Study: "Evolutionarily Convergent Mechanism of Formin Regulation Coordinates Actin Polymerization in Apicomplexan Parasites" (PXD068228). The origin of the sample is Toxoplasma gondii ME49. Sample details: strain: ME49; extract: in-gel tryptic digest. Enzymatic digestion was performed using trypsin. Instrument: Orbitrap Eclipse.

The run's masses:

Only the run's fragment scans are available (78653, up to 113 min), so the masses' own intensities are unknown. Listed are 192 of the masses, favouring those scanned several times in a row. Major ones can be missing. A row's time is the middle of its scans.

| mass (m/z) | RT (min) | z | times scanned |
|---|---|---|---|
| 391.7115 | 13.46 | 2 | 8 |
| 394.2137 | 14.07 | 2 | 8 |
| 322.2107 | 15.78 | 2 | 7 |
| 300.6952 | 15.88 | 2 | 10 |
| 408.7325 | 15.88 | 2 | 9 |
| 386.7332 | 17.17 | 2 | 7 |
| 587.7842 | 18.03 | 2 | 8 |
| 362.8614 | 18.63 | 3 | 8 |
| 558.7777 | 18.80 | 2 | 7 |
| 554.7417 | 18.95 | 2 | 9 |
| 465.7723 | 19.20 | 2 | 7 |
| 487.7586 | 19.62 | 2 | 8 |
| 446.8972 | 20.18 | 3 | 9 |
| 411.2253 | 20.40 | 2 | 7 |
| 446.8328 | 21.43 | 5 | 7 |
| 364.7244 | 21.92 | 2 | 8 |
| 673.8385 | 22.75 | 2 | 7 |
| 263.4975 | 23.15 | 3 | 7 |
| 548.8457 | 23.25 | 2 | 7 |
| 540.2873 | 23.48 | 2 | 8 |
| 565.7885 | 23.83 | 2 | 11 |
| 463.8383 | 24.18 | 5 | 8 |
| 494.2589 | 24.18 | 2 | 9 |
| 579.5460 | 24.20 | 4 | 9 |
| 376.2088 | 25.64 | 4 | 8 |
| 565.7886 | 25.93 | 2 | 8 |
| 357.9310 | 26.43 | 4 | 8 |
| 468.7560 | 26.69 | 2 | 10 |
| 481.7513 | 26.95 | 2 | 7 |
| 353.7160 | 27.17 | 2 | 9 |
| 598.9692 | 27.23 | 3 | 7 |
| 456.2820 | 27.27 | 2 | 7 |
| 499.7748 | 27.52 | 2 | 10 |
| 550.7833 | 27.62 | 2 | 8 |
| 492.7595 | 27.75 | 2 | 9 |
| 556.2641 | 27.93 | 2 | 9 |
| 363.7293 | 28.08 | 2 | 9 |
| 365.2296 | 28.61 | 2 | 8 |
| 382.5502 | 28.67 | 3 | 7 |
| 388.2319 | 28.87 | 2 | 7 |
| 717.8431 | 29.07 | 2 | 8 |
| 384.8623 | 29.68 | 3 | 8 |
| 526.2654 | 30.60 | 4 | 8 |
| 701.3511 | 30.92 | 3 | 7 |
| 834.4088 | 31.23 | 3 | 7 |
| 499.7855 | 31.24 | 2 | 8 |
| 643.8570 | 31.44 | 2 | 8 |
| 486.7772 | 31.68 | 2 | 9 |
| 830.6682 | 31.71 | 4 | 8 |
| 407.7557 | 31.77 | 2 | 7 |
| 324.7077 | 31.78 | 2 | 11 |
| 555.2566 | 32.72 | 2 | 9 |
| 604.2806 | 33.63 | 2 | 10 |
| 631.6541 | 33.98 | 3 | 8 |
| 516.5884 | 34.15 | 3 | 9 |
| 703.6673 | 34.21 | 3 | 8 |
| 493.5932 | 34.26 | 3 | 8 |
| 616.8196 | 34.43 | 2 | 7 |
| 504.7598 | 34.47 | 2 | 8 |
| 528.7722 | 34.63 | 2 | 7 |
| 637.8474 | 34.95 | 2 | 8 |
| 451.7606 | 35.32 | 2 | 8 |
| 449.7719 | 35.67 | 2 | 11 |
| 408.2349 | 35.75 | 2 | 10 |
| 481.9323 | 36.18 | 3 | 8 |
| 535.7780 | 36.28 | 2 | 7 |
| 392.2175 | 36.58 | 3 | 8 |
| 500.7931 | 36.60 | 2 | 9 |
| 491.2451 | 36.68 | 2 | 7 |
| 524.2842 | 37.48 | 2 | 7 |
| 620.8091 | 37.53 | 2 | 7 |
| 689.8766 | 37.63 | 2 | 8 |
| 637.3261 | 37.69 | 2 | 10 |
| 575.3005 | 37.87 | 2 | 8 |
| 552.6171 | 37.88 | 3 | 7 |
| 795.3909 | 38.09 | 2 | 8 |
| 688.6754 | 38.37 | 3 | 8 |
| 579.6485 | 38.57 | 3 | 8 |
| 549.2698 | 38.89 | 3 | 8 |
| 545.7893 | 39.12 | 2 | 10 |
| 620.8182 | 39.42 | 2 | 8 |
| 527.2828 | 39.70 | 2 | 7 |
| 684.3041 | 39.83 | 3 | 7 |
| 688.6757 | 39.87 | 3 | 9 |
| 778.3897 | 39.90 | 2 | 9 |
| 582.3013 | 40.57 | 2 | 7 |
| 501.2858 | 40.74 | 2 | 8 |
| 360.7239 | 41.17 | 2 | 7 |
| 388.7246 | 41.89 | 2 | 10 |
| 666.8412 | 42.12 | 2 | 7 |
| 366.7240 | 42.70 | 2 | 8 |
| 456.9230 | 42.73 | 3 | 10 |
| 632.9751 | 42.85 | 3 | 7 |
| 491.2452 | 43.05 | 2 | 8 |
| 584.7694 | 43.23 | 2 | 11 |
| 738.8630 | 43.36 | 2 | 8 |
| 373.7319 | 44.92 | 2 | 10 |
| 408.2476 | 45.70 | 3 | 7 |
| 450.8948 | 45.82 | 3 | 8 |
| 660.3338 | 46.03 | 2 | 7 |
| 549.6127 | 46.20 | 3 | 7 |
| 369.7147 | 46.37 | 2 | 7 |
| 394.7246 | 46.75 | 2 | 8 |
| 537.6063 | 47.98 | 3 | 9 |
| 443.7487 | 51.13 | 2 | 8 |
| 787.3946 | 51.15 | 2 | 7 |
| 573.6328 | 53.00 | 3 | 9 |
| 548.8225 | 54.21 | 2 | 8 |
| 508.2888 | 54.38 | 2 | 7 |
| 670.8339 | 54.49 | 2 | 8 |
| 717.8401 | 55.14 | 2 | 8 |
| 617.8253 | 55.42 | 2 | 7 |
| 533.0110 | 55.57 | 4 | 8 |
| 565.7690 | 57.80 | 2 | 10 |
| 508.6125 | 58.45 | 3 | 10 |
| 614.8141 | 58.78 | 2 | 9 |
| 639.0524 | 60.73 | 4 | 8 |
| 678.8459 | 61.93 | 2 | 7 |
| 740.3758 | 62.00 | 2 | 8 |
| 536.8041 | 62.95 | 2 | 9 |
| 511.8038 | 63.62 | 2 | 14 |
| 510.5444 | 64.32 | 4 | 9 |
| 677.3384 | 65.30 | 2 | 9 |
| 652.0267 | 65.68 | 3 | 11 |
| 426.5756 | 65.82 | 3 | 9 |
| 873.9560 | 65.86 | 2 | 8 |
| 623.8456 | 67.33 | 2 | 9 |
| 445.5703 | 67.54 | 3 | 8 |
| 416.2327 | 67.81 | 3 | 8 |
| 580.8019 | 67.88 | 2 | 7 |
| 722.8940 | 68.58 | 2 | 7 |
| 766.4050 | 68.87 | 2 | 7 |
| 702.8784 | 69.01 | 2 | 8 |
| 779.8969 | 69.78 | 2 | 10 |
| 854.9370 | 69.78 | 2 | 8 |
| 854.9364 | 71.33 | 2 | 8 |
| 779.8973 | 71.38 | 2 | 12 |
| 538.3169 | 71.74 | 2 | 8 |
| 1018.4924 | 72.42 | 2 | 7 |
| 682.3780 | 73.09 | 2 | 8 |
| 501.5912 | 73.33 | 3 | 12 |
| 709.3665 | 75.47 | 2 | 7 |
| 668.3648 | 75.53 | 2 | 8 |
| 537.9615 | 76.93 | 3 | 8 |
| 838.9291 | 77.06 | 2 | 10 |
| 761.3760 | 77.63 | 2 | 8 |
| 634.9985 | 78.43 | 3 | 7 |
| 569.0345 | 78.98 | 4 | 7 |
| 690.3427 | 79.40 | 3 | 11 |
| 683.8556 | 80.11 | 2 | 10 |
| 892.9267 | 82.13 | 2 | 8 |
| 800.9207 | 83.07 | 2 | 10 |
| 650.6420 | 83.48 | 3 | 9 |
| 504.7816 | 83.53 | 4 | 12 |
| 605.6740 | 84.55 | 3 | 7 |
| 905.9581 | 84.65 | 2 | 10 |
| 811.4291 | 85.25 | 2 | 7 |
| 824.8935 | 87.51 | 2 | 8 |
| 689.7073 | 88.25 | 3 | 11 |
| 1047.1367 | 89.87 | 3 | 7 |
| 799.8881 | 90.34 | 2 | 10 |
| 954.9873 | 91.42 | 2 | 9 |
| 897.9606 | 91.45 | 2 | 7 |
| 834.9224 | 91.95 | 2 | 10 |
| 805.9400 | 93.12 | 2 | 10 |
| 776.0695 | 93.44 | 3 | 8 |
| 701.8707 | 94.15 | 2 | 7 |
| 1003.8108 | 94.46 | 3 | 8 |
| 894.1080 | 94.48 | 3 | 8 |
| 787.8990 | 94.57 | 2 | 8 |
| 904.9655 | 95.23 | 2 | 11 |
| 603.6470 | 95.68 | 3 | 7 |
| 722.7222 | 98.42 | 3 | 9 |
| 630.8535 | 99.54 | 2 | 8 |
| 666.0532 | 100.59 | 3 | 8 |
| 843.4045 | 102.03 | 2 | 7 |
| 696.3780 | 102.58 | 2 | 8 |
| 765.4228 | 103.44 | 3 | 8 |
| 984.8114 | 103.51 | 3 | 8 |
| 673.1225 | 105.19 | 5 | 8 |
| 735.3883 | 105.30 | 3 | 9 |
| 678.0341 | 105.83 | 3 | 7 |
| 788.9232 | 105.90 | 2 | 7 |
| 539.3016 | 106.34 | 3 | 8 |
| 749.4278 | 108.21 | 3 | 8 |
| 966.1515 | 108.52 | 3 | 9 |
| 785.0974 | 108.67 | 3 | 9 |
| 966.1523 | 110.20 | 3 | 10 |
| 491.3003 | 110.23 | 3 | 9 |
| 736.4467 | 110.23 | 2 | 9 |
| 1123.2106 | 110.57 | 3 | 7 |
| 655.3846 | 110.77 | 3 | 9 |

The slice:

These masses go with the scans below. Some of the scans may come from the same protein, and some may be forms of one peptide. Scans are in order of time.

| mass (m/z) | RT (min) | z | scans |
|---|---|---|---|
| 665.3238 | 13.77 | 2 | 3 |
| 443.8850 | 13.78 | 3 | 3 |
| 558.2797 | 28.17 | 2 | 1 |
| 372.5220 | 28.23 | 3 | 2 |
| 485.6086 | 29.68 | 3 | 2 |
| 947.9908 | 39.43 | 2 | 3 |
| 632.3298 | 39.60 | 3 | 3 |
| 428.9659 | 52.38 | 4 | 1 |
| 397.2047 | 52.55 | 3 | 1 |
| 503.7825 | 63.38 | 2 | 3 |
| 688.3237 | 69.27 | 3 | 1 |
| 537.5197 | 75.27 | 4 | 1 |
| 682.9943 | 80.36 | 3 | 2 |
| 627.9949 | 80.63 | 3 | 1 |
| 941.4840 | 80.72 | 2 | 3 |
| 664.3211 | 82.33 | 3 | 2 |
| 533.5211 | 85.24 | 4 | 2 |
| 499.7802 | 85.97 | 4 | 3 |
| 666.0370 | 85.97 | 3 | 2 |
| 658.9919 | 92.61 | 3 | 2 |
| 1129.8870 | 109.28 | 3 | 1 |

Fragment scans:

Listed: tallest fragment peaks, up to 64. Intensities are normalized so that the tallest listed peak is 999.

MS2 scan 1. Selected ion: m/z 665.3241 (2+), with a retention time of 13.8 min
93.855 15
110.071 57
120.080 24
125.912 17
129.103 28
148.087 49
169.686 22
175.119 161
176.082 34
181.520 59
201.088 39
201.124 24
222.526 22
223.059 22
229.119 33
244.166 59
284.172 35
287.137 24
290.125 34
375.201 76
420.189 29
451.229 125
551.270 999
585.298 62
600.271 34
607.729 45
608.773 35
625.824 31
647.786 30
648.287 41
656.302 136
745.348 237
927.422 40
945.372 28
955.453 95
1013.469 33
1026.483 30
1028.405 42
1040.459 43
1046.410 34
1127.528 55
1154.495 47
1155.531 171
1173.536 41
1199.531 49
Candidates, best first: {"LDAERPSGEAER": "99%"}
Protein: Rhoptry neck protein RON1 (RON1, A0A125YHF5)
Peak annotations: 175.12 (y1 +R), 375.20 (y3 +AE), 648.29 (y6 +SGE), 745.35 (y7 +P), 451.23 (y8^2 +R), 551.27 (y10^2 +AE), 608.77 (y11^2 +D), 229.12 (b2 +LD), 585.30 (b5 +AER), 955.45 (b9), 1026.48 (b10 +A), 1155.53 (b11 +E), 287.14 (y2-NH3), 1013.47 (y9-NH3), 1199.53 (y11-NH3), 600.27 (y11-NH3^2), 201.12 (a2), 1127.53 (a11), 201.09 (int AE)

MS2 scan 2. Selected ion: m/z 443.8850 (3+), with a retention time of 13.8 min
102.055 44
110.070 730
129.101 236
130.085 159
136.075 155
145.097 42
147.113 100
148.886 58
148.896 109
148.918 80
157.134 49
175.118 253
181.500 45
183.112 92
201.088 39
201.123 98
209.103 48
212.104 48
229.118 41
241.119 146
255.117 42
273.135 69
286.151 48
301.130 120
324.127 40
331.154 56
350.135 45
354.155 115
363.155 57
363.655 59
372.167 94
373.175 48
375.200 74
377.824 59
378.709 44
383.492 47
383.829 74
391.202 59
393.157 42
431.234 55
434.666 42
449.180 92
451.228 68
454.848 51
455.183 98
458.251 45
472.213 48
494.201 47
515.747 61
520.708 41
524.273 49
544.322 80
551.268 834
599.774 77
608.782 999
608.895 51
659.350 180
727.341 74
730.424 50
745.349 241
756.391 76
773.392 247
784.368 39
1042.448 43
The same neutral mass as scan 1, in a different charge state and at about the same time. Recurring here: that scan's b2, y1, y3, y7, y8^2, y10^2 and y11^2.
Candidates, best first: {"LDAERPSGEAER": "99%"}
Protein: Rhoptry neck protein RON1 (RON1, A0A125YHF5)
Peak annotations: 175.12 (y1 +R), 375.20 (y3 +AE), 745.35 (y7), 373.18 (y7^2), 451.23 (y8^2 +R), 515.75 (y9^2 +E), 551.27 (y10^2 +A), 608.78 (y11^2 +D), 229.12 (b2 +LD), 286.15 (y2-H2O), 727.34 (y7-H2O), 599.77 (y11-H2O^2), 201.12 (a2), 472.21 (int DAER), 102.06 (Imm-E)
Likely interfering peptide: INDLQQR, 2+, precursor 443.74. Ions: 431.23 (y3), 544.32 (y4), 659.35 (y5), 773.39 (y6)

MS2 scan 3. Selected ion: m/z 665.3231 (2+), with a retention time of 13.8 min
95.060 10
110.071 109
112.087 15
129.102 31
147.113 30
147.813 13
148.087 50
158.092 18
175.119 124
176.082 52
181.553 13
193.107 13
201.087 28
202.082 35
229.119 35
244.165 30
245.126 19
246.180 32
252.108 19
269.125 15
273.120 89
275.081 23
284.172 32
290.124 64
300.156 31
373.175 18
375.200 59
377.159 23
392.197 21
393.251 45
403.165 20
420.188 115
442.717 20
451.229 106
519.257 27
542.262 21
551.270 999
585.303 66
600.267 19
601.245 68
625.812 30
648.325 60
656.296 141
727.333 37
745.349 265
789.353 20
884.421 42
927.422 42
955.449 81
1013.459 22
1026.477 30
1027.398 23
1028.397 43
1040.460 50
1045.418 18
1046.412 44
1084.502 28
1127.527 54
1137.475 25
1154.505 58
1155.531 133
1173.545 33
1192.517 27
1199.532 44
The same neutral mass as scan 2, at another charge and at about the same time. The peaks in common include that scan's b2, y1, y3, y7, y7^2, y8^2 and y10^2.
Candidates, best first: {"LDAERPSGEAER": "99%"}
Protein: Rhoptry neck protein RON1 (RON1, A0A125YHF5)
Peak annotations: 175.12 (y1 +R), 375.20 (y3 +AE), 745.35 (y7), 373.18 (y7^2), 451.23 (y8^2 +R), 551.27 (y10^2 +AE), 229.12 (b2 +LD), 300.16 (b3 +A), 585.30 (b5 +ER), 955.45 (b9), 1155.53 (b11 +AE), 158.09 (y1-NH3), 727.33 (y7-H2O), 884.42 (y8-NH3), 442.72 (y8-NH3^2), 1013.46 (y9-NH3), 1084.50 (y10-NH3), 542.26 (y10-H2O^2), 1199.53 (y11-NH3), 600.27 (y11-NH3^2), 201.09 (int AE), 112.09 (Imm-R-NH3)

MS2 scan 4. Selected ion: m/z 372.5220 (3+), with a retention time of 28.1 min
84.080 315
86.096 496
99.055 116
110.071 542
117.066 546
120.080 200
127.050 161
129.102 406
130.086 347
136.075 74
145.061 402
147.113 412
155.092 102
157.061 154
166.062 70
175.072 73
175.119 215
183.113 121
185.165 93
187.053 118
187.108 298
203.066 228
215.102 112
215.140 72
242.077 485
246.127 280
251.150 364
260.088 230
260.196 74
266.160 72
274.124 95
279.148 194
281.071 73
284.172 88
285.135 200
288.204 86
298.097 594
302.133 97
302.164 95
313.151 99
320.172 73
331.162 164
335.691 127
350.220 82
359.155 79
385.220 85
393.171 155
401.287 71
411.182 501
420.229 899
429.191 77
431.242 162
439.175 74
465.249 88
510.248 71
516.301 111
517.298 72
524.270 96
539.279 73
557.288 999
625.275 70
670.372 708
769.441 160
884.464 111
Candidates, best first: {"SGSDVLHC(+57.02)LK": "99%"}
Protein: Rhoptry neck protein RON1 (RON1, A0A125YHF5)
Peak annotations: 147.11 (y1 +K), 260.20 (y2 +L), 420.23 (y3 +C(+57.02)), 557.29 (y4 +H), 279.15 (y4^2), 670.37 (y5 +L), 335.69 (y5^2), 769.44 (y6 +V), 385.22 (y6^2), 884.46 (y7 +D), 145.06 (b2 +SG), 129.10 (y1-H2O), 130.09 (y1-NH3), 539.28 (y4-H2O), 127.05 (b2-H2O), 117.07 (a2), 175.07 (int SD-CO), 187.11 (int DV-CO), 203.07 (int SD), 215.10 (int DV), 242.08 (int GSD-H2O), 246.13 (int C(+57.02)L-CO), 251.15 (int LH), 260.09 (int GSD), 274.12 (int C(+57.02)L), 298.10 (int HC(+57.02)), 302.13 (int SDV), 350.22 (int VLH), 359.16 (int GSDV), 411.18 (int LHC(+57.02)), 465.25 (int DVLH), 510.25 (int VLHC(+57.02)), 524.27 (int LHC(+57.02)L), 84.08 (Imm-K-NH3), 86.10 (Imm-L/I), 110.07 (Imm-H)

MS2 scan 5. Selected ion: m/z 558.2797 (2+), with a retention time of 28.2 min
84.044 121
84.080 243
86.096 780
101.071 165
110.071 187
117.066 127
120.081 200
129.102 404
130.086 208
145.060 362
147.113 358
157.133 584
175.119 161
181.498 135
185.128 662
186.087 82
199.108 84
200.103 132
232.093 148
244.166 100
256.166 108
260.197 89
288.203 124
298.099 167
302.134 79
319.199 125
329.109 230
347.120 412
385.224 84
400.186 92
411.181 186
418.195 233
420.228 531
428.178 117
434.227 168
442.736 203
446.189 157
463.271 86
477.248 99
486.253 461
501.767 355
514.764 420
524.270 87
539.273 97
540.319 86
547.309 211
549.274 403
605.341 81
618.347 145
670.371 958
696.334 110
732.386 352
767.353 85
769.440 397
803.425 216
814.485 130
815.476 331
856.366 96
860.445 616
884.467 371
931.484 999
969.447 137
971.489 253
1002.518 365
The same neutral mass as scan 4, at another charge and at about the same time. Shared peaks include scan 4's b2, y1, y2, y3, y5, y6, y6^2 and y7.
Candidates, best first: {"SGSDVLHC(+57.02)LK": "99%"}
Protein: Rhoptry neck protein RON1 (RON1, A0A125YHF5)
Peak annotations: 147.11 (y1 +K), 260.20 (y2 +L), 420.23 (y3 +C(+57.02)), 670.37 (y5 +LH), 769.44 (y6 +V), 385.22 (y6^2), 884.47 (y7 +D), 442.74 (y7^2), 486.25 (y8^2 +S), 514.76 (y9^2 +G), 145.06 (b2 +SG), 232.09 (b3 +S), 347.12 (b4 +D), 446.19 (b5 +V), 696.33 (b7 +LH), 856.37 (b8 +C(+57.02)), 969.45 (b9 +L), 129.10 (y1-H2O), 130.09 (y1-NH3), 539.27 (y4-H2O), 434.23 (y7-NH3^2), 477.25 (y8-H2O^2), 329.11 (b4-H2O), 428.18 (b5-H2O), 117.07 (a2), 418.20 (a5), 549.27 (prec-H2O^2), 298.10 (int HC(+57.02)), 302.13 (int SDV), 411.18 (int LHC(+57.02)), 84.08 (Imm-K-NH3), 86.10 (Imm-L/I), 110.07 (Imm-H)

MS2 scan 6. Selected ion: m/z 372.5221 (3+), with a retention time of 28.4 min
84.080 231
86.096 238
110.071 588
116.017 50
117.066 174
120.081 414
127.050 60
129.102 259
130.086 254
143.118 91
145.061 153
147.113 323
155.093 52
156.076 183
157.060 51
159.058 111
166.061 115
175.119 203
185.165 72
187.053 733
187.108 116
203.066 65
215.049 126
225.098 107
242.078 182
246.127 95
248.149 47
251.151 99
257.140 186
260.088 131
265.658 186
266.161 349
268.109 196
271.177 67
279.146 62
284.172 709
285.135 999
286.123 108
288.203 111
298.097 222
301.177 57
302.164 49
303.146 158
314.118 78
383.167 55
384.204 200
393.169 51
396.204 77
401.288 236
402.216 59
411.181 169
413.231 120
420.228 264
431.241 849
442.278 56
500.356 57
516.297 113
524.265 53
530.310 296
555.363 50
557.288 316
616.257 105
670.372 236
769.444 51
The same precursor as scan 4 and at about the same time. The peaks in common include that scan's b2, y1, y3, y4, y4^2, y5 and y6.
Candidates, best first: {"SGSDVLHC(+57.02)LK": "98%"}
Protein: Rhoptry neck protein RON1 (RON1, A0A125YHF5)
Peak annotations: 147.11 (y1 +K), 420.23 (y3 +C(+57.02)L), 557.29 (y4 +H), 279.15 (y4^2), 670.37 (y5 +L), 769.44 (y6 +V), 145.06 (b2 +SG), 129.10 (y1-H2O), 130.09 (y1-NH3), 402.22 (y3-H2O), 127.05 (b2-H2O), 117.07 (a2), 242.08 (int GSD-H2O), 260.09 (int GSD), 411.18 (int LHC(+57.02)), 524.27 (int LHC(+57.02)L), 84.08 (Imm-K-NH3), 86.10 (Imm-L/I), 110.07 (Imm-H)

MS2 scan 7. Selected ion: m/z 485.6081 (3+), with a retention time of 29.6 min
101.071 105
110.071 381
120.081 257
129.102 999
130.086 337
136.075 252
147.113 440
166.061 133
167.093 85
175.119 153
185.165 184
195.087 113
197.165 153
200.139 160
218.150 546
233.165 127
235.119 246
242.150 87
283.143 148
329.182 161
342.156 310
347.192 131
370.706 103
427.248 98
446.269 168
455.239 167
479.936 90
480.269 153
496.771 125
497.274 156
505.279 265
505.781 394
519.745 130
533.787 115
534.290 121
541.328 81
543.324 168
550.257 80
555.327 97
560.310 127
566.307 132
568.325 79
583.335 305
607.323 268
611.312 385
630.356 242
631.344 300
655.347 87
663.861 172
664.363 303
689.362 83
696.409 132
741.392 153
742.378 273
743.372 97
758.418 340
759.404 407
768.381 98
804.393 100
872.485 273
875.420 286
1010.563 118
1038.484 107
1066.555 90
Candidates, best first: {"KLFGHIQANVEAK": "99%"}
Protein: Rhoptry neck protein RON1 (RON1, A0A125YHF5)
Peak annotations: 147.11 (y1 +K), 218.15 (y2 +A), 347.19 (y3 +E), 560.31 (y5 +NV), 631.34 (y6 +A), 759.40 (y7 +Q), 872.49 (y8 +I), 1066.56 (y10 +GH), 533.79 (y10^2), 607.32 (y11^2 +F), 663.86 (y12^2 +L), 446.27 (b4), 583.34 (b5 +H), 696.41 (b6 +I), 505.28 (b9^2 +QAN), 129.10 (y1-H2O), 130.09 (y1-NH3), 200.14 (y2-H2O), 329.18 (y3-H2O), 741.39 (y7-H2O), 742.38 (y7-NH3), 655.35 (y12-NH3^2), 566.31 (b5-NH3), 496.77 (b9-NH3^2), 479.94 (prec-NH3^3), 167.09 (int GH-CO), 195.09 (int GH), 242.15 (int IQ), 342.16 (int FGH), 455.24 (int LFGH), 101.07 (Imm-Q), 110.07 (Imm-H), 120.08 (Imm-F), 480.27 (prec-NH3^3 isotope), 497.27 (b9-NH3^2 isotope), 534.29 (y10^2 isotope)

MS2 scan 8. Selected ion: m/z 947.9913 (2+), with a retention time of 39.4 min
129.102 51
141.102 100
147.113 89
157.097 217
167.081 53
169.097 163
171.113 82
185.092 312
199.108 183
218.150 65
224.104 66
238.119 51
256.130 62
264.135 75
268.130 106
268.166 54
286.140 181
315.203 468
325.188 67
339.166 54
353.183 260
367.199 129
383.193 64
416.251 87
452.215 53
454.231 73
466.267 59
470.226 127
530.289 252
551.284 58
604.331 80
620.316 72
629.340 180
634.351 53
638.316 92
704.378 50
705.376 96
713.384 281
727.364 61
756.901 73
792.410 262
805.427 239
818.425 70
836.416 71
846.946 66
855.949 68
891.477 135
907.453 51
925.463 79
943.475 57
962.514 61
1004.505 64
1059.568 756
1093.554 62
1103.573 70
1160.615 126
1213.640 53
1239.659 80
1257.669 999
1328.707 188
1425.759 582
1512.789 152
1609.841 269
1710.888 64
Candidates, best first: {"SPTPSPAPTPAVSTSTTPAK": "99%"}
Protein: Rhoptry neck protein RON1 (RON1, A0A125YHF5)
Peak annotations: 147.11 (y1 +K), 218.15 (y2 +A), 315.20 (y3 +P), 416.25 (y4 +T), 604.33 (y6 +ST), 705.38 (y7 +T), 792.41 (y8 +S), 891.48 (y9 +V), 962.51 (y10 +A), 1059.57 (y11 +P), 530.29 (y11^2), 1160.62 (y12 +T), 1257.67 (y13 +P), 629.34 (y13^2), 1328.71 (y14 +A), 1425.76 (y15 +P), 713.38 (y15^2), 1512.79 (y16 +S), 756.90 (y16^2), 1609.84 (y17 +P), 805.43 (y17^2), 1710.89 (y18 +T), 855.95 (y18^2), 185.09 (b2 +SP), 286.14 (b3 +T), 383.19 (b4 +P), 470.23 (b5 +S), 638.32 (b7 +PA), 836.42 (b9 +PT), 1004.51 (b11 +PA), 1103.57 (b12 +V), 129.10 (y1-H2O), 1239.66 (y13-H2O), 704.38 (y15-H2O^2), 846.95 (y18-H2O^2), 167.08 (b2-H2O), 268.13 (b3-H2O), 452.22 (b5-H2O), 157.10 (a2), 141.10 (int PA-CO), 169.10 (int PA), 171.11 (int AV), 199.11 (int PT), 238.12 (int SPA-H2O), 256.13 (int SPA), 268.17 (int PAV), 353.18 (int PSPA), 367.20 (int PAPT), 466.27 (int PTPAV), 551.28 (int PTPSPA)

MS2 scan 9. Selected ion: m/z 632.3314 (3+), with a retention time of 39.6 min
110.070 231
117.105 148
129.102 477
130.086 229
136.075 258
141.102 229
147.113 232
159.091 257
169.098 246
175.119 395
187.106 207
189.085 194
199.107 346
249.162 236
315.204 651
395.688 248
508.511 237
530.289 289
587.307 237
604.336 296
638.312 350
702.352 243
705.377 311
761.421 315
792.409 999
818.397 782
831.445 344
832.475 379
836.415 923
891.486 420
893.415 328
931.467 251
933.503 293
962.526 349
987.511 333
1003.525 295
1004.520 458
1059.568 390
The same neutral mass as scan 8, in a different charge state and at about the same time. The peaks in common include that scan's y3, y6, y7, y8, y9, y10, y11 and y11^2.
Candidates, best first: {"SPTPSPAPTPAVSTSTTPAK": "90%"}
Protein: Rhoptry neck protein RON1 (RON1, A0A125YHF5)
Peak annotations: 147.11 (y1 +K), 315.20 (y3 +PA), 604.34 (y6 +STT), 705.38 (y7 +T), 792.41 (y8 +S), 891.49 (y9 +V), 962.53 (y10 +A), 1059.57 (y11 +P), 530.29 (y11^2), 638.31 (b7), 836.42 (b9 +PT), 1004.52 (b11 +PA), 129.10 (y1-H2O), 130.09 (y1-NH3), 587.31 (y6-NH3), 818.40 (b9-H2O), 141.10 (int PA-CO), 169.10 (int PA), 187.11 (int VS), 199.11 (int PT)

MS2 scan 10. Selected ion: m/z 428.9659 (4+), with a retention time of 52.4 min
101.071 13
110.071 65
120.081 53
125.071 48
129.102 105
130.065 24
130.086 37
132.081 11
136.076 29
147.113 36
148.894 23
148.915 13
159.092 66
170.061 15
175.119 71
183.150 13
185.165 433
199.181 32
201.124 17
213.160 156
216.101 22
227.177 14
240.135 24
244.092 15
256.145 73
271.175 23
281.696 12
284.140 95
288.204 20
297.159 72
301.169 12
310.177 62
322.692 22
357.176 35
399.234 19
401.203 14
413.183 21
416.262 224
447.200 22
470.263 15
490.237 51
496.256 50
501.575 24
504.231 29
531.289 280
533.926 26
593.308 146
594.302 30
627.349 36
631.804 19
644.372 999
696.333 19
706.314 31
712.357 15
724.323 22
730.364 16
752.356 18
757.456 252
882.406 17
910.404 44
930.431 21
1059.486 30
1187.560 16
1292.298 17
Candidates, best first: {"LPWEKEEAHPWYK": "99%"}
Protein: Rhoptry neck protein RON1 (RON1, A0A125YHF5)
Peak annotations: 147.11 (y1 +K), 310.18 (y2 +Y), 496.26 (y3 +W), 593.31 (y4 +P), 297.16 (y4^2), 730.36 (y5 +H), 401.20 (y6^2 +A), 1059.49 (y8 +EE), 594.30 (y9^2 +K), 501.58 (y11^3 +WE), 533.93 (y12^3 +P), 129.10 (y1-H2O), 130.09 (y1-NH3), 357.18 (y5-NH3^2), 183.15 (a2), 110.07 (Imm-H), 136.08 (Imm-Y), 159.09 (Imm-W)

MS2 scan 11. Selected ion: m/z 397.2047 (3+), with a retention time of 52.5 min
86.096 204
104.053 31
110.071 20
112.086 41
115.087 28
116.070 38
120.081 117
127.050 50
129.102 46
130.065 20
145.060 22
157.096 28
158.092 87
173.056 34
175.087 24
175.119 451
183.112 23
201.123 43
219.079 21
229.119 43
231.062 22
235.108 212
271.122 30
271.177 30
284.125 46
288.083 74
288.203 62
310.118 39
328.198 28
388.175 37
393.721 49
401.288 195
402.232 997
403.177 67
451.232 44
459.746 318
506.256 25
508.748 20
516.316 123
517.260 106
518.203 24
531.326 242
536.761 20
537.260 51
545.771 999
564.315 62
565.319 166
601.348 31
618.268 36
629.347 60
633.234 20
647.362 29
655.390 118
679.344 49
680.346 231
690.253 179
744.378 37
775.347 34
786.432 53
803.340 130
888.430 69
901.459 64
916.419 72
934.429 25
Candidates, best first: {"VGDDMRDLLR": "99%"}
Protein: Rhoptry neck protein RON1 (RON1, A0A125YHF5)
Peak annotations: 175.12 (y1 +R), 288.20 (y2 +L), 401.29 (y3 +L), 516.32 (y4 +D), 402.23 (y6^2 +MR), 459.75 (y7^2 +D), 517.26 (y8^2 +D), 545.77 (y9^2 +G), 157.10 (b2 +VG), 158.09 (y1-NH3), 271.18 (y2-NH3), 655.39 (y5-NH3), 328.20 (y5-NH3^2), 786.43 (y6-NH3), 393.72 (y6-NH3^2), 901.46 (y7-NH3), 451.23 (y7-NH3^2), 508.75 (y8-NH3^2), 536.76 (y9-H2O^2), 537.26 (y9-NH3^2), 129.10 (a2), 145.06 (int GD-CO), 173.06 (int GD), 201.12 (int DL-CO), 229.12 (int DL), 231.06 (int DD), 288.08 (int GDD), 403.18 (int DMR), 518.20 (int DDMR), 86.10 (Imm-L/I), 104.05 (Imm-M), 112.09 (Imm-R-NH3)

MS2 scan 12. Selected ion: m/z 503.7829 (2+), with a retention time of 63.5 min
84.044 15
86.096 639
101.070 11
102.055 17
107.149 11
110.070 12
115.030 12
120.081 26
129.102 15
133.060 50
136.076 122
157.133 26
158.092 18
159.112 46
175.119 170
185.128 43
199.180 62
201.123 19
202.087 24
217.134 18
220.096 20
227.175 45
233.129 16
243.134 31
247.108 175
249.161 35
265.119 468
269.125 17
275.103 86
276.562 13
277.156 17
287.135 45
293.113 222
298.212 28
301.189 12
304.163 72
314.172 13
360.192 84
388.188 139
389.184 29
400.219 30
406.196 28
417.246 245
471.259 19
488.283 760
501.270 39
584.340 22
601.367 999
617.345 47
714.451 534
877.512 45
Candidates, best first: {"EYILALER": "99%"}
Protein: Rhoptry neck protein RON1 (RON1, A0A125YHF5)
Peak annotations: 175.12 (y1 +R), 304.16 (y2 +E), 417.25 (y3 +L), 488.28 (y4 +A), 601.37 (y5 +L), 301.19 (y5^2), 714.45 (y6 +I), 877.51 (y7 +Y), 293.11 (b2 +EY), 406.20 (b3 +I), 158.09 (y1-NH3), 287.14 (y2-NH3), 400.22 (y3-NH3), 471.26 (y4-NH3), 584.34 (y5-NH3), 275.10 (b2-H2O), 388.19 (b3-H2O), 501.27 (b4-H2O), 102.06 (a1), 265.12 (a2), 157.13 (int LA-CO), 185.13 (int LA), 199.18 (int IL-CO), 227.18 (int IL), 243.13 (int LE), 249.16 (int YI-CO), 277.16 (int YI), 298.21 (int ILA), 314.17 (int ALE), 84.04 (Imm-E-H2O), 86.10 (Imm-L/I), 136.08 (Imm-Y)

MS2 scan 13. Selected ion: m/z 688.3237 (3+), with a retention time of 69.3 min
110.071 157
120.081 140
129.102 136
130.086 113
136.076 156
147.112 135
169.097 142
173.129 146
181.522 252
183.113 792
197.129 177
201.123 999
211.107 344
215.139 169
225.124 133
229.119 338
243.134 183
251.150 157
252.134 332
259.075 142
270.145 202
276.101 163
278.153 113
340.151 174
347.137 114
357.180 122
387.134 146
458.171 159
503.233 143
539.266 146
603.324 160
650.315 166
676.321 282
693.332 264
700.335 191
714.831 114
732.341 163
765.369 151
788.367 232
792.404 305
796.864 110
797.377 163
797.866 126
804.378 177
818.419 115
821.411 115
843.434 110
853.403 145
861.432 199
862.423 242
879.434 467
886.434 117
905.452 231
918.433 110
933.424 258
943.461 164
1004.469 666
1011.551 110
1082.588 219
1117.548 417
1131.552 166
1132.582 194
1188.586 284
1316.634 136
Candidates, best first: {"EVELEM(+15.99)QALAEQHNFMK": "99%"}
Protein: Rhoptry neck protein RON1 (RON1, A0A125YHF5)
Peak annotations: 147.11 (y1 +K), 278.15 (y2 +M), 539.27 (y4 +NF), 676.32 (y5 +H), 804.38 (y6 +Q), 933.42 (y7 +E), 1004.47 (y8 +A), 1117.55 (y9 +L), 1188.59 (y10 +A), 1316.63 (y11 +Q), 732.34 (y12^2 +M(+15.99)), 796.86 (y13^2 +E), 853.40 (y14^2 +L), 229.12 (b2 +EV), 129.10 (y1-H2O), 130.09 (y1-NH3), 650.32 (y11-NH3^2), 821.41 (y14-CH4SO^2), 211.11 (b2-H2O), 340.15 (b3-H2O), 201.12 (a2), 347.14 (int M(+15.99)QA), 110.07 (Imm-H), 120.08 (Imm-F)

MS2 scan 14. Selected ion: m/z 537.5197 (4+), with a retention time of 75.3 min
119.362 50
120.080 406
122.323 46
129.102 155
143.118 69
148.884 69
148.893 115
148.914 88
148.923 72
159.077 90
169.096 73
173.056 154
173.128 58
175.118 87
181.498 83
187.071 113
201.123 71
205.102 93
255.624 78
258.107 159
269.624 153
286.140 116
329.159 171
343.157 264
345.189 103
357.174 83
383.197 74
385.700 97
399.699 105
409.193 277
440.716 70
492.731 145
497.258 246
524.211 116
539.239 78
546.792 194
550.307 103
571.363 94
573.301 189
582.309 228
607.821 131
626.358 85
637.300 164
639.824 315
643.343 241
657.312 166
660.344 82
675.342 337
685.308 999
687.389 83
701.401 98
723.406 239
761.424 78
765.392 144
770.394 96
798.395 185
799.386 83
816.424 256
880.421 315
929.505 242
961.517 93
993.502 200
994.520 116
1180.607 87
Candidates, best first: {"RHDEFLADAVIDKLDSM(+15.99)R": "99%"}
Protein: Rhoptry neck protein RON1 (RON1, A0A125YHF5)
Peak annotations: 175.12 (y1 +R), 524.21 (y4 +DSM(+15.99)), 637.30 (y5 +L), 765.39 (y6 +K), 383.20 (y6^2), 880.42 (y7 +D), 440.72 (y7^2), 993.50 (y8 +I), 497.26 (y8^2), 546.79 (y9^2 +V), 582.31 (y10^2 +A), 639.82 (y11^2 +D), 675.34 (y12^2 +A), 409.19 (b3 +RHD), 205.10 (b3^2), 269.62 (b4^2 +E), 685.31 (b5 +F), 343.16 (b5^2), 798.40 (b6 +L), 399.70 (b6^2), 492.73 (b8^2 +AD), 345.19 (y3-CH4SO), 701.40 (y6-CH4SO), 816.42 (y7-CH4SO), 929.51 (y8-CH4SO), 550.31 (y10-CH4SO^2), 573.30 (y10-H2O^2), 607.82 (y11-CH4SO^2), 643.34 (y12-CH4SO^2), 657.31 (a5), 770.39 (a6), 159.08 (int AD-CO), 187.07 (int AD), 258.11 (int ADA), 286.14 (int DAV), 120.08 (Imm-F)

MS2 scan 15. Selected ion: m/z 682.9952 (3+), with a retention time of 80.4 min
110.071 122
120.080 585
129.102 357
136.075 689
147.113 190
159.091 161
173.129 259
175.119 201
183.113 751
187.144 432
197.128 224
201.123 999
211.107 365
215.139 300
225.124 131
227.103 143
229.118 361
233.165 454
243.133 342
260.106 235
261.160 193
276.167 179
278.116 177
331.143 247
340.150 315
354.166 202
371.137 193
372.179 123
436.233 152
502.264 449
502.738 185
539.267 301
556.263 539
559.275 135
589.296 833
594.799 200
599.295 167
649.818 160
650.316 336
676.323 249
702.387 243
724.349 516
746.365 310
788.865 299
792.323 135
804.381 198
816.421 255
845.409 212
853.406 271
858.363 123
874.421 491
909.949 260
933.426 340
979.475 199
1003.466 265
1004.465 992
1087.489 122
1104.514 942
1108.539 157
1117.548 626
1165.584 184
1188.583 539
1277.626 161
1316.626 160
Against scan 13, this peptide measures about 15.99 Da lighter. The peaks in common include scan 13's y4, y5, y6, y7, y8, y9, y10 and y11. Shifted by that mass, divided by the ion's charge: scan 13's y12^2 to 724.35, y13^2 to 788.87, y14^2 to 845.41.
Candidates, best first: {"EVELEMQALAEQHNFMK": "99%"}
Protein: Rhoptry neck protein RON1 (RON1, A0A125YHF5)
Peak annotations: 147.11 (y1 +K), 539.27 (y4 +NFM), 676.32 (y5 +H), 804.38 (y6 +Q), 933.43 (y7 +E), 1004.47 (y8 +A), 502.74 (y8^2), 1117.55 (y9 +L), 559.28 (y9^2), 1188.58 (y10 +A), 594.80 (y10^2), 1316.63 (y11 +Q), 724.35 (y12^2 +M), 788.87 (y13^2 +E), 845.41 (y14^2 +L), 229.12 (b2 +EV), 129.10 (y1-H2O), 649.82 (y11-H2O^2), 650.32 (y11-NH3^2), 211.11 (b2-H2O), 340.15 (b3-H2O), 201.12 (a2), 215.14 (int EL-CO), 225.12 (int EL-H2O), 243.13 (int EL), 260.11 (int MQ), 331.14 (int MQA), 354.17 (int ELE-H2O), 372.18 (int ELE), 110.07 (Imm-H), 120.08 (Imm-F)

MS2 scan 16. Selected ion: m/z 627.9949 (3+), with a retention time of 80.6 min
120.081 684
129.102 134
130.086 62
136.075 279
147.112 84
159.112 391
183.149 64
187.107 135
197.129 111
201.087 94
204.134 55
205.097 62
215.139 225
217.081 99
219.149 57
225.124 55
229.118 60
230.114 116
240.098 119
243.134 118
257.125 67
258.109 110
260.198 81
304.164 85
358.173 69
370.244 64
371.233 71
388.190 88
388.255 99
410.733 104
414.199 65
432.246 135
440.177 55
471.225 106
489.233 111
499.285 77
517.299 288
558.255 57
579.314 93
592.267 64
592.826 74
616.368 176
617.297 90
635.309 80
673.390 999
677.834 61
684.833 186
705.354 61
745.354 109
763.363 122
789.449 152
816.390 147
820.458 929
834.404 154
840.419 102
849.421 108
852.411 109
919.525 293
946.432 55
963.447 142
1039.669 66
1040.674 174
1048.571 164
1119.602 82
Candidates, best first: {"ELYTQQAEVFGVEQLK": "99%"}
Protein: Rhoptry neck protein RON1 (RON1, A0A125YHF5)
Peak annotations: 147.11 (y1 +K), 260.20 (y2 +L), 388.26 (y3 +Q), 517.30 (y4 +E), 616.37 (y5 +V), 673.39 (y6 +G), 820.46 (y7 +F), 410.73 (y7^2), 919.53 (y8 +V), 1048.57 (y9 +E), 1119.60 (y10 +A), 243.13 (b2 +EL), 635.31 (b5 +YTQ), 763.36 (b6 +Q), 834.40 (b7 +A), 963.45 (b8 +E), 129.10 (y1-H2O), 130.09 (y1-NH3), 370.24 (y3-H2O), 371.23 (y3-NH3), 499.29 (y4-H2O), 225.12 (b2-H2O), 388.19 (b3-H2O), 489.23 (b4-H2O), 617.30 (b5-H2O), 745.35 (b6-H2O), 816.39 (b7-H2O), 215.14 (a2), 201.09 (int AE), 205.10 (int FG), 229.12 (int EV), 230.11 (int TQ), 240.10 (int EQ-H2O), 257.13 (int QQ), 258.11 (int EQ), 304.16 (int VFG), 358.17 (int TQQ), 414.20 (int GVEQ), 120.08 (Imm-F), 136.08 (Imm-Y)

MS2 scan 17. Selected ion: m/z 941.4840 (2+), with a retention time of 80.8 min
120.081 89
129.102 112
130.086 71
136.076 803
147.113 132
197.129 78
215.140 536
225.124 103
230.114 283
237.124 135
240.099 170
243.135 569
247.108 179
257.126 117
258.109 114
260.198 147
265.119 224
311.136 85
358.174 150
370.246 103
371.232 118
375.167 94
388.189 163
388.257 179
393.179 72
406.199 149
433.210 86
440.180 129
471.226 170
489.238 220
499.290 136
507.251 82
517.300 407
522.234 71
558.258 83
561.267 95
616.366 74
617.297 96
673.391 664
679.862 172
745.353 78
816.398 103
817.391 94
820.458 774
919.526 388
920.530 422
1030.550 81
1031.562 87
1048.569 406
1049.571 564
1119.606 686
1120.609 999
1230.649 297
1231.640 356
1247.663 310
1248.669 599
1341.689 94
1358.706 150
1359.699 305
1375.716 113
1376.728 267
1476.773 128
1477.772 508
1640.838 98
The same neutral mass as scan 16, in a different charge state and at about the same time. The peaks in common include that scan's y3, y4, y5, y6, y7, y8, y9 and y10.
Candidates, best first: {"ELYTQQAEVFGVEQLK": "99%"}
Protein: Rhoptry neck protein RON1 (RON1, A0A125YHF5)
Peak annotations: 147.11 (y1 +K), 260.20 (y2 +L), 388.26 (y3 +Q), 517.30 (y4 +E), 616.37 (y5 +V), 673.39 (y6 +G), 820.46 (y7 +F), 919.53 (y8 +V), 1048.57 (y9 +E), 1119.61 (y10 +A), 1247.66 (y11 +Q), 1375.72 (y12 +Q), 1476.77 (y13 +T), 243.14 (b2 +EL), 406.20 (b3 +Y), 507.25 (b4 +T), 129.10 (y1-H2O), 130.09 (y1-NH3), 370.25 (y3-H2O), 371.23 (y3-NH3), 499.29 (y4-H2O), 1030.55 (y9-H2O), 1230.65 (y11-NH3), 1358.71 (y12-NH3), 225.12 (b2-H2O), 388.19 (b3-H2O), 489.24 (b4-H2O), 617.30 (b5-H2O), 745.35 (b6-H2O), 816.40 (b7-H2O), 215.14 (a2), 230.11 (int TQ), 237.12 (int YT-CO), 240.10 (int EQ-H2O), 247.11 (int YT-H2O), 257.13 (int QQ), 258.11 (int EQ), 265.12 (int YT), 358.17 (int TQQ), 375.17 (int YTQ-H2O), 393.18 (int YTQ), 433.21 (int EVFG), 120.08 (Imm-F), 136.08 (Imm-Y), 920.53 (y8 isotope), 1031.56 (y9-H2O isotope)

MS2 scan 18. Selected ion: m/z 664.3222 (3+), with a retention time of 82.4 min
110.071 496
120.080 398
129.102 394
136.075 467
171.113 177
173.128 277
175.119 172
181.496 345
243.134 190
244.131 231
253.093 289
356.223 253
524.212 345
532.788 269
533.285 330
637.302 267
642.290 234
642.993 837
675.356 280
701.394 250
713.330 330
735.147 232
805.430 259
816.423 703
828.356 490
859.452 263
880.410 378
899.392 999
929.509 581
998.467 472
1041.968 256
Against scan 14, the neutral mass is about 156.10 Da lighter. The peaks in common include scan 14's y1, y4, y5 and y7. Shifted by that mass: that scan's b3 to 253.09 (b2 here), b6 to 642.29 (b5 here).
Candidates, best first: {"HDEFLADAVIDKLDSM(+15.99)R": "99%"}
Protein: Rhoptry neck protein RON1 (RON1, A0A125YHF5)
Peak annotations: 175.12 (y1 +R), 524.21 (y4 +DSM(+15.99)), 637.30 (y5 +L), 880.41 (y7 +DK), 805.43 (y14^2), 253.09 (b2 +HD), 642.29 (b5 +EFL), 713.33 (b6 +A), 828.36 (b7 +D), 899.39 (b8 +A), 998.47 (b9 +V), 701.39 (y6-CH4SO), 816.42 (y7-CH4SO), 929.51 (y8-CH4SO), 642.99 (prec-CH4SO^3), 171.11 (int AV), 244.13 (int DK), 110.07 (Imm-H), 120.08 (Imm-F)

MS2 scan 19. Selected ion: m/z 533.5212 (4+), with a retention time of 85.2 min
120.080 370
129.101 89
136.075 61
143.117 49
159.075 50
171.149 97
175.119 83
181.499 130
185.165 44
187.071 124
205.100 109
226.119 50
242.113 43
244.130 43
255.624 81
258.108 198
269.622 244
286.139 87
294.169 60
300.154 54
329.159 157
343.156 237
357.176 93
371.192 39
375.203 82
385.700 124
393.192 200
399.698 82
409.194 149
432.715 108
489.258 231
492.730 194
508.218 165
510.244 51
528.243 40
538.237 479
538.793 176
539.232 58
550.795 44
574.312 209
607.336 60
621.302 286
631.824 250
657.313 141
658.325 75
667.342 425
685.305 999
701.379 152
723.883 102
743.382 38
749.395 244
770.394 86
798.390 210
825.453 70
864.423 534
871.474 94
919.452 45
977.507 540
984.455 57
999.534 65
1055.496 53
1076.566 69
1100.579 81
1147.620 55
Relative to scan 14, this peptide measures about 15.99 Da lighter. Recurring here: scan 14's b3^2, b4^2, b5, b5^2, b6, b6^2, b8^2 and y1. Shifted by that mass, divided by the ion's charge: scan 14's y4 to 508.22, y5 to 621.30, y6 to 749.40, y6^2 to 375.20, y7 to 864.42.
Candidates, best first: {"RHDEFLADAVIDKLDSMR": "99%"}
Protein: Rhoptry neck protein RON1 (RON1, A0A125YHF5)
Peak annotations: 175.12 (y1 +R), 393.19 (y3 +SM), 508.22 (y4 +D), 621.30 (y5 +L), 749.40 (y6 +K), 375.20 (y6^2), 864.42 (y7 +D), 432.72 (y7^2), 977.51 (y8 +I), 489.26 (y8^2), 538.79 (y9^2 +V), 1147.62 (y10 +A), 574.31 (y10^2), 631.82 (y11^2 +D), 667.34 (y12^2 +A), 723.88 (y13^2 +L), 919.45 (y16^2 +DEF), 294.17 (b2 +RH), 409.19 (b3 +D), 205.10 (b3^2), 538.24 (b4 +E), 269.62 (b4^2), 685.31 (b5 +F), 343.16 (b5^2), 798.39 (b6 +L), 399.70 (b6^2), 984.46 (b8 +AD), 492.73 (b8^2), 1055.50 (b9 +A), 528.24 (b9^2), 510.24 (a4), 657.31 (a5), 770.39 (a6), 159.08 (int AD-CO), 187.07 (int AD), 244.13 (int DK), 258.11 (int ADA), 286.14 (int DAV), 300.15 (int LAD), 357.18 (int ADAV), 371.19 (int LADA), 120.08 (Imm-F)

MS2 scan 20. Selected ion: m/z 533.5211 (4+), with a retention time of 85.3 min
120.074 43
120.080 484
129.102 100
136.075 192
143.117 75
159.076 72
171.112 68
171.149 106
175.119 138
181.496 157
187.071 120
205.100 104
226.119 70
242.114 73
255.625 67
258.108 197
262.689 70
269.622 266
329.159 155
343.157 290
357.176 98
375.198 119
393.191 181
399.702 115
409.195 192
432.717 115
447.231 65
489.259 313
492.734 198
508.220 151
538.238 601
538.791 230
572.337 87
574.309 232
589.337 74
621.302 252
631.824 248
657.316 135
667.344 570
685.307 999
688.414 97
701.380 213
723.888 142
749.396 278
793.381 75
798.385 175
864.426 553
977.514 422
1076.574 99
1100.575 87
Same precursor as scan 19 and at about the same time. Shared peaks include that scan's y7^2, y8, y8^2, y9^2, y10^2, y11^2, y12^2 and y13^2.
Candidates, best first: {"RHDEFLADAVIDKLDSMR": "99%"}
Protein: Rhoptry neck protein RON1 (RON1, A0A125YHF5)
Peak annotations: 175.12 (y1 +R), 393.19 (y3 +SM), 508.22 (y4 +D), 621.30 (y5 +L), 749.40 (y6 +K), 375.20 (y6^2), 864.43 (y7 +D), 432.72 (y7^2), 977.51 (y8 +I), 489.26 (y8^2), 1076.57 (y9 +V), 538.79 (y9^2), 574.31 (y10^2 +A), 631.82 (y11^2 +D), 667.34 (y12^2 +A), 723.89 (y13^2 +L), 409.20 (b3 +RHD), 205.10 (b3^2), 538.24 (b4 +E), 269.62 (b4^2), 685.31 (b5 +F), 343.16 (b5^2), 798.39 (b6 +L), 399.70 (b6^2), 492.73 (b8^2 +AD), 657.32 (a5), 143.12 (int AV-CO), 159.08 (int AD-CO), 171.11 (int AV), 187.07 (int AD), 258.11 (int ADA), 357.18 (int ADAV), 120.08 (Imm-F)

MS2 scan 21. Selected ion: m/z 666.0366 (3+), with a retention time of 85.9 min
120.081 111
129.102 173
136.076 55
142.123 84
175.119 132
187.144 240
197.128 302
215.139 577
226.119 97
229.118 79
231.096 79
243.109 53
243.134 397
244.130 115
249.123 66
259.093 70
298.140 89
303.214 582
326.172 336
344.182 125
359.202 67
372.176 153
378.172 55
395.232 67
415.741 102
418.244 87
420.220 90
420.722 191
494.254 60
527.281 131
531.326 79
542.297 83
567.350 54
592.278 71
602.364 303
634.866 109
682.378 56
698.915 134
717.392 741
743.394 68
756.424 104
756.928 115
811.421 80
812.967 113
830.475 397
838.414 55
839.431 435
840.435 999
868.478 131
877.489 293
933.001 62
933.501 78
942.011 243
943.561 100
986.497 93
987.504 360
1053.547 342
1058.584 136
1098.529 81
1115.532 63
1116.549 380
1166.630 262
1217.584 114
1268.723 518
Candidates, best first: {"IEELDKPIDIIDAIDKR": "99%"}
Protein: Rhoptry neck protein RON1 (RON1, A0A125YHF5)
Peak annotations: 175.12 (y1 +R), 303.21 (y2 +K), 418.24 (y3 +D), 531.33 (y4 +I), 602.36 (y5 +A), 717.39 (y6 +D), 359.20 (y6^2), 830.48 (y7 +I), 415.74 (y7^2), 943.56 (y8 +I), 1058.58 (y9 +D), 1268.72 (y11 +PI), 634.87 (y11^2), 698.92 (y12^2 +K), 756.42 (y13^2 +D), 812.97 (y14^2 +L), 877.49 (y15^2 +E), 942.01 (y16^2 +E), 243.13 (b2 +IE), 372.18 (b3 +E), 1053.55 (b9), 527.28 (b9^2), 1166.63 (b10 +I), 868.48 (y15-H2O^2), 933.00 (y16-H2O^2), 933.50 (y16-NH3^2), 215.14 (a2), 344.18 (a3), 229.12 (int LD), 231.10 (int EE-CO), 244.13 (int DK), 259.09 (int EE), 326.17 (int PID), 756.93 (y13^2 isotope)
Likely interfering peptide: LTEFPAEFFTK, 2+, precursor 665.34. Ions: 395.23 (y3), 542.30 (y4), 839.43 (y7), 986.50 (y8)

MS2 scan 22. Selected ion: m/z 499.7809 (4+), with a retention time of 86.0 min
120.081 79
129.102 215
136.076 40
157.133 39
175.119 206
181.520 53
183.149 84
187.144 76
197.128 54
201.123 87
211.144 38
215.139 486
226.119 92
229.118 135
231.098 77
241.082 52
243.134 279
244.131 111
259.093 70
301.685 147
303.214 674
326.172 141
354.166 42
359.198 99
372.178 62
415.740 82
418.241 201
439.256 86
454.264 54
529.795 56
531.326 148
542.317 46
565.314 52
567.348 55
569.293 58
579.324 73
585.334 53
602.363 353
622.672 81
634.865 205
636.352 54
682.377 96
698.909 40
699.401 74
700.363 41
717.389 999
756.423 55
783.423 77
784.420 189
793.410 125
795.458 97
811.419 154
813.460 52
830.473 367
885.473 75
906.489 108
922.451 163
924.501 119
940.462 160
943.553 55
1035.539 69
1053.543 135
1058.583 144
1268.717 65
Same neutral mass as scan 21, at another charge and at about the same time. Shared peaks include scan 21's y7, y7^2, y8, y9, y11, y11^2, y12^2 and y13^2.
Candidates, best first: {"IEELDKPIDIIDAIDKR": "99%"}
Protein: Rhoptry neck protein RON1 (RON1, A0A125YHF5)
Peak annotations: 175.12 (y1 +R), 303.21 (y2 +K), 418.24 (y3 +D), 531.33 (y4 +I), 602.36 (y5 +A), 301.69 (y5^2), 717.39 (y6 +D), 359.20 (y6^2), 830.47 (y7 +I), 415.74 (y7^2), 943.55 (y8 +I), 1058.58 (y9 +D), 529.80 (y9^2), 1268.72 (y11 +PI), 634.87 (y11^2), 698.91 (y12^2 +K), 756.42 (y13^2 +D), 542.32 (y14^3 +L), 585.33 (y15^3 +E), 243.13 (b2 +IE), 372.18 (b3 +E), 1053.54 (b9), 700.36 (y6-NH3), 354.17 (b3-H2O), 1035.54 (b9-H2O), 215.14 (a2), 183.15 (int PI-CO), 201.12 (int LD-CO), 211.14 (int PI), 229.12 (int LD), 231.10 (int EE-CO), 241.08 (int EE-H2O), 244.13 (int DK), 259.09 (int EE), 326.17 (int PID), 439.26 (int PIDI), 454.26 (int LDKP)

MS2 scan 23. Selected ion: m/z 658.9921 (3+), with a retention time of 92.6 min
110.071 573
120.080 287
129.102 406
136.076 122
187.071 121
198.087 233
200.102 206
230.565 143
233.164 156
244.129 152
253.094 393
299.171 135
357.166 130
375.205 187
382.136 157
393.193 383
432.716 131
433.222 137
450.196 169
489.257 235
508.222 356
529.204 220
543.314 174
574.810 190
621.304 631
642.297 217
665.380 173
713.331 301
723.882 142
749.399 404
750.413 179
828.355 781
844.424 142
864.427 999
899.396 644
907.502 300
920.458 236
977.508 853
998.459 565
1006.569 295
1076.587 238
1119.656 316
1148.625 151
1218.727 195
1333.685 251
Compared with scan 18, this peptide measures about 15.99 Da lighter. Shared peaks include that scan's b2, b5, b6, b7, b8 and b9. Moved by the same mass: scan 18's y4 to 508.22, y5 to 621.30, y7 to 864.43.
Candidates, best first: {"HDEFLADAVIDKLDSMR": "99%"}
Protein: Rhoptry neck protein RON1 (RON1, A0A125YHF5)
Peak annotations: 393.19 (y3 +SMR), 508.22 (y4 +D), 621.30 (y5 +L), 749.40 (y6 +K), 375.21 (y6^2), 864.43 (y7 +D), 432.72 (y7^2), 977.51 (y8 +I), 489.26 (y8^2), 1076.59 (y9 +V), 1333.69 (y12 +ADA), 723.88 (y13^2 +L), 253.09 (b2 +HD), 382.14 (b3 +E), 529.20 (b4 +F), 642.30 (b5 +L), 713.33 (b6 +A), 357.17 (b6^2), 828.36 (b7 +D), 899.40 (b8 +A), 450.20 (b8^2), 998.46 (b9 +V), 187.07 (int AD), 244.13 (int DK), 110.07 (Imm-H), 120.08 (Imm-F), 433.22 (y7^2 isotope)

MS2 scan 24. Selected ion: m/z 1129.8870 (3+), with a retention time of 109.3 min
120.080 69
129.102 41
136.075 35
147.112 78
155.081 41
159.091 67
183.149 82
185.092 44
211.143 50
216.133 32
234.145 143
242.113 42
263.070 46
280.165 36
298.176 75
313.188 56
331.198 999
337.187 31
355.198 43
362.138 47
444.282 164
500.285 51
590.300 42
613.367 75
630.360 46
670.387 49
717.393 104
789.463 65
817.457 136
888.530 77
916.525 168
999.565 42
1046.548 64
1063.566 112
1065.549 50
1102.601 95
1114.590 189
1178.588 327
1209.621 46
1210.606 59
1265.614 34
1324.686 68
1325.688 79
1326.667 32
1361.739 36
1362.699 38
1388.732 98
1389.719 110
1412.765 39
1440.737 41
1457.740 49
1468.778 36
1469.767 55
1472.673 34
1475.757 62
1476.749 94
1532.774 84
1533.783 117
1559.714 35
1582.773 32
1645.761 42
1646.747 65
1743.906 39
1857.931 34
Candidates, best first: {"IRETLGFVM(+15.99)DPLSGPLSSM(+15.99)DYESLSWIPSK": "99%"}
Protein: Rhoptry neck protein RON1 (RON1, A0A125YHF5)
Peak annotations: 147.11 (y1 +K), 234.15 (y2 +S), 331.20 (y3 +P), 444.28 (y4 +I), 630.36 (y5 +W), 717.39 (y6 +S), 1046.55 (y9 +ESL), 1209.62 (y10 +Y), 500.29 (b4), 613.37 (b5 +L), 670.39 (b6 +G), 817.46 (b7 +F), 916.53 (b8 +V), 1063.57 (b9 +M(+15.99)), 1178.59 (b10 +D), 1388.73 (b12 +PL), 1475.76 (b13 +S), 1532.77 (b14 +G), 129.10 (y1-H2O), 216.13 (y2-H2O), 313.19 (y3-H2O), 999.57 (b9-CH4SO), 1114.59 (b10-CH4SO), 1457.74 (b13-H2O), 1468.78 (b14-CH4SO), 789.46 (a7), 888.53 (a8), 155.08 (int GP), 183.15 (int PL-CO), 185.09 (int PS), 211.14 (int PL), 242.11 (int SGP), 263.07 (int M(+15.99)D), 280.17 (int PLS-H2O), 298.18 (int PLS), 355.20 (int PLSG), 362.14 (int VM(+15.99)D), 120.08 (Imm-F), 136.08 (Imm-Y), 159.09 (Imm-W), 1476.75 (b13 isotope), 1533.78 (b14 isotope)

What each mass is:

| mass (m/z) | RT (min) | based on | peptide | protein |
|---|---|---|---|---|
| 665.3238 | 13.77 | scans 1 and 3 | LDAERPSGEAER | RON1 |
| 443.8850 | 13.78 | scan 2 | LDAERPSGEAER | RON1 |
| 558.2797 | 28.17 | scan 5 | SGSDVLHC(+57.02)LK | RON1 |
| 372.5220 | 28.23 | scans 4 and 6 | SGSDVLHC(+57.02)LK | RON1 |
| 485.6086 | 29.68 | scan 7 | KLFGHIQANVEAK | RON1 |
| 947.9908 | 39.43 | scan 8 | SPTPSPAPTPAVSTSTTPAK | RON1 |
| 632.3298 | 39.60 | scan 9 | SPTPSPAPTPAVSTSTTPAK | RON1 |
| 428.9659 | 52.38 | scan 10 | LPWEKEEAHPWYK | RON1 |
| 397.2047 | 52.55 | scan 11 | VGDDMRDLLR | RON1 |
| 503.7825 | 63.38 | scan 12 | EYILALER | RON1 |
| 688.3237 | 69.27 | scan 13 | EVELEM(+15.99)QALAEQHNFMK | RON1 |
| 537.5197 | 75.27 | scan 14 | RHDEFLADAVIDKLDSM(+15.99)R | RON1 |
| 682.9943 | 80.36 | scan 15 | EVELEMQALAEQHNFMK | RON1 |
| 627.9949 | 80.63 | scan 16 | ELYTQQAEVFGVEQLK | RON1 |
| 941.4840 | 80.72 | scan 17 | ELYTQQAEVFGVEQLK | RON1 |
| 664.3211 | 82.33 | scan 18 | HDEFLADAVIDKLDSM(+15.99)R | RON1 |
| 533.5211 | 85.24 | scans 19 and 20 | RHDEFLADAVIDKLDSMR | RON1 |
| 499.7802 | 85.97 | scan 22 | IEELDKPIDIIDAIDKR | RON1 |
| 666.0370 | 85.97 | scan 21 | IEELDKPIDIIDAIDKR | RON1 |
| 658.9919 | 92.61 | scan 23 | HDEFLADAVIDKLDSMR | RON1 |
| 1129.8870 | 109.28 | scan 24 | IRETLGFVM(+15.99)DPLSGPLSSM(+15.99)DYESLSWIPSK | RON1 |

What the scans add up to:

- Scans 1, 2, 3, 4, 5, 6, 7, 8, 9, 10, 11, 12, 13, 14, 15, 16, 17, 18, 19, 20, 21, 22, 23 and 24: 13 peptides of Rhoptry neck protein RON1 (RON1, A0A125YHF5). These scans cover residues 139-158, 186-203, 222-255, 272-301, 310-336, 362-403 and 490-502 of its 1158 residues.